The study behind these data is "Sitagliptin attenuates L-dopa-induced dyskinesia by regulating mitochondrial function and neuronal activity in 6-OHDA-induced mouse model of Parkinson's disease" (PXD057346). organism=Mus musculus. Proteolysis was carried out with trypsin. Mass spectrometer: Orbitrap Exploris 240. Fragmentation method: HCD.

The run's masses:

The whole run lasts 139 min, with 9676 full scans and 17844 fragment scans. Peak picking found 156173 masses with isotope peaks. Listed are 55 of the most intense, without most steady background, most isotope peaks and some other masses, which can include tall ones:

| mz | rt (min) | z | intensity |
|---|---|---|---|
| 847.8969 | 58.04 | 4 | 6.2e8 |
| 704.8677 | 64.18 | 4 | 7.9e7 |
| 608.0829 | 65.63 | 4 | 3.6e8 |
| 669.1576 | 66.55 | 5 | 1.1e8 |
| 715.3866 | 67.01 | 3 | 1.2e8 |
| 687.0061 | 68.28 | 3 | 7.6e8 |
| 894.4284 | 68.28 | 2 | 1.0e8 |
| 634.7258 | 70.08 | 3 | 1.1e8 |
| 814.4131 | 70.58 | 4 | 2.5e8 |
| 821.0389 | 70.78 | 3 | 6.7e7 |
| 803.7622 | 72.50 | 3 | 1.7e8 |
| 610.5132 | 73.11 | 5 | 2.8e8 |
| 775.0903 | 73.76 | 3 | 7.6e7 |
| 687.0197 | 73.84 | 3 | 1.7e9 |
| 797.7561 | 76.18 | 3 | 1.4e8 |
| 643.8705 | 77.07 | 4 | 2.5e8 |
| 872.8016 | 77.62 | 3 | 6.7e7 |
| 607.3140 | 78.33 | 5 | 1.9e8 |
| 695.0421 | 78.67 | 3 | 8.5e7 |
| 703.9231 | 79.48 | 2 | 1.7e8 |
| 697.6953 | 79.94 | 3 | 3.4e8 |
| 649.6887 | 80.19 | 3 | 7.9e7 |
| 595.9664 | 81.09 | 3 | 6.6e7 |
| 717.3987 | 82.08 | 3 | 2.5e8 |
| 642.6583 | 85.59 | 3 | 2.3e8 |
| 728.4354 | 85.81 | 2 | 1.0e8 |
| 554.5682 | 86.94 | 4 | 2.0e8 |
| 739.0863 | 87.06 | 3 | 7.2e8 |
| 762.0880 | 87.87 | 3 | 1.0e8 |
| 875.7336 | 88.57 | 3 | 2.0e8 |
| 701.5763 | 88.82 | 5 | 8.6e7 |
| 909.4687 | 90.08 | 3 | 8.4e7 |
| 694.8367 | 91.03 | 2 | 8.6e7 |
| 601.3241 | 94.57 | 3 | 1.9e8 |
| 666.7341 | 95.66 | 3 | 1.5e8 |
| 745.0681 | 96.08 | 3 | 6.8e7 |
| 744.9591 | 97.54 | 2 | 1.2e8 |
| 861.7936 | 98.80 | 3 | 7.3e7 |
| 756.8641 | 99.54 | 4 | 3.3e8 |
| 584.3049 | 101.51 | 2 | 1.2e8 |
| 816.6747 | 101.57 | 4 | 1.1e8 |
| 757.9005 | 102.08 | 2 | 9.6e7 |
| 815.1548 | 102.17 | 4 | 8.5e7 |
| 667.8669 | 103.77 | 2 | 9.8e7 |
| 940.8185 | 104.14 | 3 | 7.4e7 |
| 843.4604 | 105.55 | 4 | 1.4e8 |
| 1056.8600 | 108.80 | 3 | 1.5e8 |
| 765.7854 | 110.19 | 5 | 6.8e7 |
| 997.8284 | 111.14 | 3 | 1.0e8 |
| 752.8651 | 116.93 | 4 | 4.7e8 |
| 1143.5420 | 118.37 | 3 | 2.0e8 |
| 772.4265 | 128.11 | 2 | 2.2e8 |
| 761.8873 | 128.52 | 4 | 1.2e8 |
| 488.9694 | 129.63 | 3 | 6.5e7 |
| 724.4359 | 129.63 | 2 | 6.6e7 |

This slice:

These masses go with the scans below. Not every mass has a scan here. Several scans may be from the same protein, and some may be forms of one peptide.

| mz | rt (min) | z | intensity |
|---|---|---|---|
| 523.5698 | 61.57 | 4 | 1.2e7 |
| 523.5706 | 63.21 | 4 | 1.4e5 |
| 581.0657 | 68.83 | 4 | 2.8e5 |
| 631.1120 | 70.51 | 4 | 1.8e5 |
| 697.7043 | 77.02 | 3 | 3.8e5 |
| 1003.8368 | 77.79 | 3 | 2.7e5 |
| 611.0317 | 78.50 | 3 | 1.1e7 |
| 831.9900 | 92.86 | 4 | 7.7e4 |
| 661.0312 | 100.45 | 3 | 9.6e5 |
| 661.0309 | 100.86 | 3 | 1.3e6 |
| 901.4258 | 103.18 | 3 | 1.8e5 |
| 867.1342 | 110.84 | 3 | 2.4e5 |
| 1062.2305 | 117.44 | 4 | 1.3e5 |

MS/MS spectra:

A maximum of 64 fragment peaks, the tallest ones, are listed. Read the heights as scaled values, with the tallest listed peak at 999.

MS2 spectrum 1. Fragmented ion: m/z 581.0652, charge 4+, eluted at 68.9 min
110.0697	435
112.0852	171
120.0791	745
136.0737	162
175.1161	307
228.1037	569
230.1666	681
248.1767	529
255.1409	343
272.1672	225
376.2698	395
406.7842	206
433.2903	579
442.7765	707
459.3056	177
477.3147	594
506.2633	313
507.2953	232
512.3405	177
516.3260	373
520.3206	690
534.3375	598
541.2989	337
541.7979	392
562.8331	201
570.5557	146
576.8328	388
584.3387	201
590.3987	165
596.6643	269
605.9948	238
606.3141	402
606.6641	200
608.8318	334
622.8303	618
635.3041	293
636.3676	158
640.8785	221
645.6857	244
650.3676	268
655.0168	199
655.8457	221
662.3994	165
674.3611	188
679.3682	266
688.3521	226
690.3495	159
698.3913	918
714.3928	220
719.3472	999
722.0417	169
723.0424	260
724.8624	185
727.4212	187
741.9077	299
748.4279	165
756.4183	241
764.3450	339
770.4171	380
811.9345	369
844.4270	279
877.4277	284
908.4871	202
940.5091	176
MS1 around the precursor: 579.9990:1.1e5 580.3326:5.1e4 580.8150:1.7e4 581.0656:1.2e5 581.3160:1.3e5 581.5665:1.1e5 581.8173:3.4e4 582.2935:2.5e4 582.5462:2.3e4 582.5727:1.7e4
ID: (tmt)-C(cam)LANLRPLLDSGTM(ox)GTK(tmt) (high)
Identified fragments:
m/z 698.3913: b10++
m/z 230.1666: whole tag
m/z 534.3375: y3
m/z 477.3147: y2
m/z 376.2698: y1
m/z 770.4171: b12++
m/z 516.3260: y3-H2O
m/z 811.9345: b13-H2O++
m/z 741.9077: b11++
m/z 688.3521: b4
m/z 640.8785: b9++
m/z 584.3387: b8++
m/z 459.3056: y2-H2O
m/z 940.5091: b6-NH3
m/z 112.0852: imm(R-NH3)

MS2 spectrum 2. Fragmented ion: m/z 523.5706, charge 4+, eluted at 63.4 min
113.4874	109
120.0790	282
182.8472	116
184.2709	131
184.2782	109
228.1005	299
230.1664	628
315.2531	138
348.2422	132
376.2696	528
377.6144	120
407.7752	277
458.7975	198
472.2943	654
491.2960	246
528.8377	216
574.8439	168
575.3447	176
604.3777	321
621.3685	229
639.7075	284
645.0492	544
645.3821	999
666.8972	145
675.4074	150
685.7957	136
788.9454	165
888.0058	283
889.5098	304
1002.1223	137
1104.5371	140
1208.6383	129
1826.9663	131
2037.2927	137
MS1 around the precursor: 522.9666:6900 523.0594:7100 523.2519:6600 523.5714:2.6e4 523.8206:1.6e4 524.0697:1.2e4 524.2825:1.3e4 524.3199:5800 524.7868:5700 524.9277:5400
ID: (tmt)-LK(tmt)NELFQRLDK(tmt) (high)
Identified fragments:
m/z 472.2943: b4++
m/z 230.1664: whole tag
m/z 376.2696: y1
m/z 604.3777: y3
m/z 120.0790: imm(F)
m/z 407.7752: b3++
m/z 491.2960: y2
m/z 528.8377: b5++
m/z 575.3447: y7++ isotope
m/z 574.8439: y7++
m/z 315.2531: a1

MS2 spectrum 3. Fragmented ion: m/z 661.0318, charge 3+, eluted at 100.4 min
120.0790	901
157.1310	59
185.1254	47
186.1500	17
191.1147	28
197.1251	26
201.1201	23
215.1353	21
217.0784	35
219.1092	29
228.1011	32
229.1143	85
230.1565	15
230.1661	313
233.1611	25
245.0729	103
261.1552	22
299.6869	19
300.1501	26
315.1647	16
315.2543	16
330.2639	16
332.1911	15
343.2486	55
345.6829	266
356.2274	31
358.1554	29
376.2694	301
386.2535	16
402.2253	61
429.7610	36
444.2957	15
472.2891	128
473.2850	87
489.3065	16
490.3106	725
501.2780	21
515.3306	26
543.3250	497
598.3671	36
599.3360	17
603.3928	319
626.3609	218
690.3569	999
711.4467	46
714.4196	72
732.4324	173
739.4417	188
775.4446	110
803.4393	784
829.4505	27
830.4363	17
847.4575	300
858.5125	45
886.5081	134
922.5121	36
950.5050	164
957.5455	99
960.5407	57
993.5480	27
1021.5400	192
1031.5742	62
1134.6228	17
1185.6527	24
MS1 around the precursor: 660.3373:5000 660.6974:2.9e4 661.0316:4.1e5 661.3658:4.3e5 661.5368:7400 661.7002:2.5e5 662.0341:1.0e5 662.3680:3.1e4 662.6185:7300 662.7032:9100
ID: (tmt)-LEAM(ox)LFAIDEINK(tmt) (high)
Identified fragments:
m/z 690.3569: b4
m/z 120.0790: imm(F)
m/z 803.4393: b5
m/z 490.3106: y2
m/z 543.3250: b3
m/z 603.3928: y3
m/z 230.1661: whole tag
m/z 376.2694: y1
m/z 847.4575: y5
m/z 626.3609: b4-CH4SO
m/z 1021.5400: b7
m/z 739.4417: b5-CH4SO
m/z 732.4324: y4
m/z 950.5050: b6
m/z 886.5081: b6-CH4SO
m/z 472.2891: b2
m/z 775.4446: a5
m/z 245.0729: int. DE
m/z 957.5455: b7-CH4SO
m/z 473.2850: y2-NH3
m/z 229.1143: int. ID
m/z 714.4196: y4-H2O
m/z 1031.5742: y7
m/z 157.1310: int. AI-CO
m/z 960.5407: y6
m/z 343.2486: b1
m/z 185.1254: int. AI
m/z 922.5121: a6
m/z 217.0784: int. DE-CO
m/z 219.1092: int. FA
m/z 358.1554: int. IDE
m/z 191.1147: int. FA-CO
m/z 993.5480: a7
m/z 829.4505: y5-H2O
m/z 515.3306: a3
m/z 300.1501: int. AID
m/z 233.1611: int. LF-CO
m/z 1185.6527: b9-CH4SO
m/z 201.1201: int. ID-CO
m/z 261.1552: int. LF
m/z 1134.6228: b8
m/z 830.4363: y5-NH3
m/z 315.2543: a1
m/z 332.1911: int. LFA
m/z 444.2957: a2

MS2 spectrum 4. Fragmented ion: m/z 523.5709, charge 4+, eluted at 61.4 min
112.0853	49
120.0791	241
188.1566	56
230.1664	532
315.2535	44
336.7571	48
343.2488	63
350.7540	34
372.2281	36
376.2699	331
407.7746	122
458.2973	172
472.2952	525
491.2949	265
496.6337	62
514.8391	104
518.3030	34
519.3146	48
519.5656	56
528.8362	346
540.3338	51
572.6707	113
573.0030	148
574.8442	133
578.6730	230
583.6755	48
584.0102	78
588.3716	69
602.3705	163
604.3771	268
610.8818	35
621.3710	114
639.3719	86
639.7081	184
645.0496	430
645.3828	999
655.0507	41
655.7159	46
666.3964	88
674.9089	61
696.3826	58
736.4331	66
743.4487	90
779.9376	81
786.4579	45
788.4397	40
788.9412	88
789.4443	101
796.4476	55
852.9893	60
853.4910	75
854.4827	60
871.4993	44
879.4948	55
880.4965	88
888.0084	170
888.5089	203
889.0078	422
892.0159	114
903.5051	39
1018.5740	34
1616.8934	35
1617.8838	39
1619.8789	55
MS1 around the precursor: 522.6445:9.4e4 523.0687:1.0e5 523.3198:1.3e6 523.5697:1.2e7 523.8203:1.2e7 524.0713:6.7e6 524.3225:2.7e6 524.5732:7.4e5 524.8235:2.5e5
The same precursor as scan 2, but 2 min earlier. Shared peaks include that scan's b3++, b4++, b5++, y1, y2, y3 and y7++.
ID: (tmt)-LK(tmt)NELFQRLDK(tmt) (high)
Identified fragments:
m/z 230.1664: whole tag
m/z 472.2952: b4++
m/z 528.8362: b5++
m/z 376.2699: y1
m/z 604.3771: y3
m/z 491.2949: y2
m/z 120.0791: imm(F)
m/z 602.3705: b6++
m/z 573.0030: b10+++ isotope
m/z 574.8442: y7++
m/z 407.7746: b3++
m/z 572.6707: b10+++
m/z 743.4487: y4-NH3
m/z 666.3964: b7++
m/z 584.0102: y10+++ isotope
m/z 343.2488: b1
m/z 496.6337: b8+++
m/z 696.3826: y9++
m/z 519.5656: p-NH3++++ isotope
m/z 112.0853: imm(R-NH3)
m/z 583.6755: y10+++
m/z 519.3146: p-NH3++++
m/z 315.2535: a1
m/z 871.4993: y5-NH3
m/z 372.2281: y4-NH3++
m/z 1018.5740: y6-NH3
m/z 518.3030: y6++
m/z 350.7540: b2++

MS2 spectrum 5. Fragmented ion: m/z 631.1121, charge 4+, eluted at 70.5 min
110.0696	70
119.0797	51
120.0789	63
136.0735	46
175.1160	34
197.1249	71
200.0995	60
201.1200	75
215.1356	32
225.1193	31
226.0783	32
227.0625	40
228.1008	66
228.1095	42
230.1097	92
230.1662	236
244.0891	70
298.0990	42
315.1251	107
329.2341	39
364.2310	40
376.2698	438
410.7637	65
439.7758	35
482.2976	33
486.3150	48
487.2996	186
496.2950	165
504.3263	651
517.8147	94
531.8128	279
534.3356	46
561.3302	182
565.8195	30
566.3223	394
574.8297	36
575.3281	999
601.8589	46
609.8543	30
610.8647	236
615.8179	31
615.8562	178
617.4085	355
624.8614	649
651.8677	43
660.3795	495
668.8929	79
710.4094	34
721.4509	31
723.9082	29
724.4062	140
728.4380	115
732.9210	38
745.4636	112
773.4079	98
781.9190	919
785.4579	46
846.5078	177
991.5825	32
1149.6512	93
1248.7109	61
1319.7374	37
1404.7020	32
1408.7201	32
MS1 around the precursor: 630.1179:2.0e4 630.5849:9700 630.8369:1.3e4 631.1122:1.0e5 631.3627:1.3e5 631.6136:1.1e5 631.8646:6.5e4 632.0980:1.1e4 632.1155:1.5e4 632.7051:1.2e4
ID: no reliable match

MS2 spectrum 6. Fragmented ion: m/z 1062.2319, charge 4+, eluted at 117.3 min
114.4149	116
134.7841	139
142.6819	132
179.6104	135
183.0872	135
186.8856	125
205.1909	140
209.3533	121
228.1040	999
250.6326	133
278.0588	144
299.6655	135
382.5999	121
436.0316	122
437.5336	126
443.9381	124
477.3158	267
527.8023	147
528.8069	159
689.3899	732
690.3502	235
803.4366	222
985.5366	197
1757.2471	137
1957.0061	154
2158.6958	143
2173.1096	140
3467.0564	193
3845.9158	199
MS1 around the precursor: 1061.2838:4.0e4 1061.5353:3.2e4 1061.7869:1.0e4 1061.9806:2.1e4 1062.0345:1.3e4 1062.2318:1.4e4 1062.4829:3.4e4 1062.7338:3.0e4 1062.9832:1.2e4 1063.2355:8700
ID: not identified

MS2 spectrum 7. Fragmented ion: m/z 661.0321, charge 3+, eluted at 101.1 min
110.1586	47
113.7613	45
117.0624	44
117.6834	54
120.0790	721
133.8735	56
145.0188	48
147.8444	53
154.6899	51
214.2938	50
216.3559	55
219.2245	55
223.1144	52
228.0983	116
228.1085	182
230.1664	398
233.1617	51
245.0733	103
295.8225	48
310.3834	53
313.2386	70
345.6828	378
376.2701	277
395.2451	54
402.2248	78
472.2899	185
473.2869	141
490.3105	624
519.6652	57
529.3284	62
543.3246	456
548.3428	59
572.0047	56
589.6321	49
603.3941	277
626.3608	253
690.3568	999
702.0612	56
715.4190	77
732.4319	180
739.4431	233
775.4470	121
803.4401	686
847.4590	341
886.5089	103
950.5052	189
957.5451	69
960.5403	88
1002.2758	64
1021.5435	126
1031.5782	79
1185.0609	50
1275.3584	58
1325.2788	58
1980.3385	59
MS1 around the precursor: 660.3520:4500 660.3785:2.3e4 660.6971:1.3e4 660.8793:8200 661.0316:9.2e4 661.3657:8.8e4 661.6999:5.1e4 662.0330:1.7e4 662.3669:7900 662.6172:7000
Same precursor as scan 3. Recurring here: scan 3's b7, y1, y2, y3, y4, y5, y6 and y7.
ID: (tmt)-LEAM(ox)LFAIDEINK(tmt) (high)
Identified fragments:
m/z 690.3568: b4
m/z 120.0790: imm(F)
m/z 803.4401: b5
m/z 490.3105: y2
m/z 543.3246: b3
m/z 230.1664: whole tag
m/z 847.4590: y5
m/z 603.3941: y3
m/z 376.2701: y1
m/z 626.3608: b4-CH4SO
m/z 739.4431: b5-CH4SO
m/z 950.5052: b6
m/z 472.2899: b2
m/z 732.4319: y4
m/z 473.2869: y2-NH3
m/z 1021.5435: b7
m/z 775.4470: a5
m/z 245.0733: int. DE
m/z 886.5089: b6-CH4SO
m/z 960.5403: y6
m/z 1031.5782: y7
m/z 957.5451: b7-CH4SO

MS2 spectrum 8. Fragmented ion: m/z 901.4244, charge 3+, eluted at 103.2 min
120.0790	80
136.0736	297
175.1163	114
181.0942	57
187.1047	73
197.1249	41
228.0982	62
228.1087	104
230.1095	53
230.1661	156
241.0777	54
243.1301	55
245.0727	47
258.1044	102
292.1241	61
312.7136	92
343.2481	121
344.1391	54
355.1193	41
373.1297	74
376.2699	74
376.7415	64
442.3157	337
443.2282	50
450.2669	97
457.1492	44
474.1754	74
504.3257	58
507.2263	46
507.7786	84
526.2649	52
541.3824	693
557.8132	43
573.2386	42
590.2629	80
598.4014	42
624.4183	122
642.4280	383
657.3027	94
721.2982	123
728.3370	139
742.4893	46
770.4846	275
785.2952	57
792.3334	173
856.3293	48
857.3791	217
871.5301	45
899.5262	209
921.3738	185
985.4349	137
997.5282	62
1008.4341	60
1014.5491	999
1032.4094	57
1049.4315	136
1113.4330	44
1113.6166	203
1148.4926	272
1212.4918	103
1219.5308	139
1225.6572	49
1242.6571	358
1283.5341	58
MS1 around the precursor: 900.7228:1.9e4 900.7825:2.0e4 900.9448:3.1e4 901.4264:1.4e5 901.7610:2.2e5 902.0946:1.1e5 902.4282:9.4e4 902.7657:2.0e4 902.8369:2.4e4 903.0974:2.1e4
ID: (tmt)-LVVTQEDVELAYQEAMM(ox)NM(ox)AR (low); (tmt)-LVVTQEDVELAYQEAM(ox)MNM(ox)AR (low)
Identified fragments for the leading candidate:
m/z 1014.5491: b7
m/z 541.3824: b3
m/z 642.4280: b4
m/z 1242.6571: b9
m/z 442.3157: b2
m/z 136.0736: imm(Y)
m/z 770.4846: b5
m/z 899.5262: b6
m/z 1113.6166: b8
m/z 921.3738: y8-CH4SO
m/z 792.3334: y7-CH4SO
m/z 230.1661: whole tag
m/z 1049.4315: y9-CH4SO
m/z 721.2982: y18+++
m/z 624.4183: b4-H2O
m/z 343.2481: b1
m/z 175.1163: y1
m/z 1212.4918: y10-CH4SO
m/z 258.1044: int. QE
m/z 590.2629: y5-CH4SO
m/z 373.1297: int. QED
m/z 474.1754: int. TQED
m/z 997.5282: b7-NH3
m/z 292.1241: int. YQ
m/z 1283.5341: y11-CH4SO
m/z 785.2952: y6
m/z 243.1301: int. EL
m/z 344.1391: int. EDV
m/z 230.1095: int. TQ
m/z 443.2282: y4-CH4SO
m/z 856.3293: y7
m/z 245.0727: int. ED
m/z 507.2263: y4
m/z 742.4893: a5
m/z 871.5301: a6
m/z 1113.4330: y9
m/z 355.1193: int. QED-H2O

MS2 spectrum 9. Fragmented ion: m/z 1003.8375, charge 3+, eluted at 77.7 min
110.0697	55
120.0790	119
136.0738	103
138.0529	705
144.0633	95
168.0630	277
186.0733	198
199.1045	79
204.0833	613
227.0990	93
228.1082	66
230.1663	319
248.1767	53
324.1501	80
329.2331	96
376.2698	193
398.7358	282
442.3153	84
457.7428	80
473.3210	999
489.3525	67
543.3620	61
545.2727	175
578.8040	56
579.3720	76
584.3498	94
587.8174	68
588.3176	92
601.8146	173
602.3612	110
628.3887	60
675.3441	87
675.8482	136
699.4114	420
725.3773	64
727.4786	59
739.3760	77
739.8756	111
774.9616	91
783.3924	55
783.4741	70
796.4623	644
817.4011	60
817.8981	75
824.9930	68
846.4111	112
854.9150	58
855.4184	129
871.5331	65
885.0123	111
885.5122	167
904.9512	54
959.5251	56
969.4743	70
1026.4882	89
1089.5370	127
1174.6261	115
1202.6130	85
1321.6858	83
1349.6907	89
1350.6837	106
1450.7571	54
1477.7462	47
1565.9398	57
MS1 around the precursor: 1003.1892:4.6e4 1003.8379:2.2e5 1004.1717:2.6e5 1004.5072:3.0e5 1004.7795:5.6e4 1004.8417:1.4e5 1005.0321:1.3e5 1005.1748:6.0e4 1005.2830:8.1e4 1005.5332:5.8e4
ID: (tmt)-RLEEMSNIFQSSGVENYPPEPK(tmt) (high)
Identified fragments:
m/z 473.3210: y2
m/z 796.4623: y5
m/z 699.4114: y4
m/z 230.1663: whole tag
m/z 398.7358: y5++
m/z 376.2698: y1
m/z 545.2727: b7++
m/z 601.8146: b8++
m/z 675.8482: b9++ isotope
m/z 1089.5370: b7
m/z 120.0790: imm(F)
m/z 846.4111: b13-NH3++
m/z 739.8756: b10++ isotope
m/z 602.3612: y3
m/z 1350.6837: b9 isotope
m/z 136.0738: imm(Y)
m/z 584.3498: y3-H2O
m/z 227.0990: int. PE
m/z 1349.6907: b9
m/z 675.3441: b9++
m/z 1202.6130: y8
m/z 1321.6858: a9
m/z 324.1501: int. PPE
m/z 199.1045: int. PE-CO
m/z 739.3760: b10++
m/z 817.8981: b12-NH3++
m/z 628.3887: b3
m/z 817.4011: b12-H2O++
m/z 854.9150: b13++
m/z 959.5251: y6
m/z 1477.7462: b10

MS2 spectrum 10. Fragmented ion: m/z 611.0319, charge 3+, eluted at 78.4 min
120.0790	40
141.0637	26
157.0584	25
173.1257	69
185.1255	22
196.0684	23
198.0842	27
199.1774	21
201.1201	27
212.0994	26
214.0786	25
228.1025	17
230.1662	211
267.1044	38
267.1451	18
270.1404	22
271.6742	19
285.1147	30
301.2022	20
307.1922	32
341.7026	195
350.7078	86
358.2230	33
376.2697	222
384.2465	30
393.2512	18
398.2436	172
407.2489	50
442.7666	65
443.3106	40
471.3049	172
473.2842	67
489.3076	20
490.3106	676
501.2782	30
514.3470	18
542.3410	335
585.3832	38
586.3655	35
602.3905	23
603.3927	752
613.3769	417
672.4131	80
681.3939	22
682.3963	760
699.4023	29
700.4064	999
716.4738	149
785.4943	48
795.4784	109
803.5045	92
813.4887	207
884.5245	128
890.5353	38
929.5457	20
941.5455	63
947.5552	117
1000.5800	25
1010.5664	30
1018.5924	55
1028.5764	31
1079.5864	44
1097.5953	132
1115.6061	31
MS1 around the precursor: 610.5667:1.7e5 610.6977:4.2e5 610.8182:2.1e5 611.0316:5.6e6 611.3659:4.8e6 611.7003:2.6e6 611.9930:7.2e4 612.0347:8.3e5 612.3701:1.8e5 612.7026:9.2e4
ID: (tmt)-AGLAASIAGSSIINK(tmt) (high)
Identified fragments:
m/z 700.4064: b6
m/z 682.3963: b6-H2O
m/z 603.3927: y3
m/z 490.3106: y2
m/z 613.3769: b5
m/z 542.3410: b4
m/z 376.2697: y1
m/z 230.1662: whole tag
m/z 813.4887: b7
m/z 471.3049: b3
m/z 716.4738: y4
m/z 1097.5953: b11-H2O
m/z 884.5245: b8
m/z 947.5552: y7
m/z 795.4784: b7-H2O
m/z 803.5045: y5
m/z 672.4131: a6
m/z 173.1257: int. SI-CO
m/z 473.2842: y2-NH3
m/z 941.5455: b9
m/z 1018.5924: y8
m/z 785.4943: y5-H2O
m/z 443.3106: a3
m/z 890.5353: y6
m/z 585.3832: y3-H2O
m/z 586.3655: y3-NH3
m/z 358.2230: b2
m/z 1028.5764: b10
m/z 1115.6061: b11
m/z 1010.5664: b10-H2O
m/z 201.1201: int. SI
m/z 1000.5800: y8-H2O
m/z 185.1255: int. LA
m/z 301.2022: b1
m/z 929.5457: y7-H2O
m/z 393.2512: y5-H2O++
m/z 514.3470: a4

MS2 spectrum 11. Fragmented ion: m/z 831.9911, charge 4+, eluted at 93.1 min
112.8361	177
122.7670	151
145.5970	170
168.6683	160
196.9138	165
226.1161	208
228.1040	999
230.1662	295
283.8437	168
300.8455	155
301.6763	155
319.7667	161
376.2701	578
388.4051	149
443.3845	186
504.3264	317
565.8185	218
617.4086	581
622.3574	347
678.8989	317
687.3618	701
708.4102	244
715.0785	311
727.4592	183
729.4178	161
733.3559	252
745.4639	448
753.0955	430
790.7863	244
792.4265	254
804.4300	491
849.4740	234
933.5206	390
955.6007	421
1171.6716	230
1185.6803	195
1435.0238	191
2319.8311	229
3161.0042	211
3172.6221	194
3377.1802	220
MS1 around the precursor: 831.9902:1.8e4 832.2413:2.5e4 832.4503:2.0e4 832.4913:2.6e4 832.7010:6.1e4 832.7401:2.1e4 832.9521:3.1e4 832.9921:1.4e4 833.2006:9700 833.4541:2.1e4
ID: (tmt)-DK(tmt)PTETLLNTVK(tmt)DNLPIQIQK(tmt) (high)
Identified fragments:
m/z 617.4086: y3
m/z 376.2701: y1
m/z 745.4639: y4
m/z 753.0955: b14+++
m/z 955.6007: y6
m/z 622.3574: b7++
m/z 504.3264: y2
m/z 678.8989: b8++
m/z 715.0785: b13+++
m/z 230.1662: whole tag
m/z 790.7863: b15+++
m/z 565.8185: b6++
m/z 1185.6803: b15++
m/z 727.4592: y4-H2O

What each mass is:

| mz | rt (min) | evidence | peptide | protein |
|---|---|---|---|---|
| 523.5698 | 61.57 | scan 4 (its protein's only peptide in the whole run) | (tmt)-LK(tmt)NELFQRLDK(tmt) | Hadh (rests on one peptide) |
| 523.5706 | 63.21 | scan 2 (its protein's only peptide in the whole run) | (tmt)-LK(tmt)NELFQRLDK(tmt) | Hadh (rests on one peptide) |
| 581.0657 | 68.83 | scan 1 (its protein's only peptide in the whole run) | (tmt)-C(cam)LANLRPLLDSGTM(ox)GTK(tmt) | Uba6 (rests on one peptide) |
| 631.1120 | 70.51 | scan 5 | unknown | - |
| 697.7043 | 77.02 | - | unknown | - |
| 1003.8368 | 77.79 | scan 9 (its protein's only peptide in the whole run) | (tmt)-RLEEMSNIFQSSGVENYPPEPK(tmt) | Stard7 (rests on one peptide) |
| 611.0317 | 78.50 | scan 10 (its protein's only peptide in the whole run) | (tmt)-AGLAASIAGSSIINK(tmt) | Dgkh (rests on one peptide) |
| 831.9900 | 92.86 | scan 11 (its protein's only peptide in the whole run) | (tmt)-DK(tmt)PTETLLNTVK(tmt)DNLPIQIQK(tmt) | Strbp (rests on one peptide) |
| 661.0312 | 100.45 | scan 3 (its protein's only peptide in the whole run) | (tmt)-LEAM(ox)LFAIDEINK(tmt) | Grm3 (rests on one peptide) |
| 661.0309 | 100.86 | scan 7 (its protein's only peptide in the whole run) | (tmt)-LEAM(ox)LFAIDEINK(tmt) | Grm3 (rests on one peptide) |
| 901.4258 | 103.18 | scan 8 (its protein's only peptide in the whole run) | (tmt)-LVVTQEDVELAYQEAMM(ox)NM(ox)AR (site uncertain) | Sephs1 (rests on one peptide) |
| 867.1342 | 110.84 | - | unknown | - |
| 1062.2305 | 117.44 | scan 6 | unknown | - |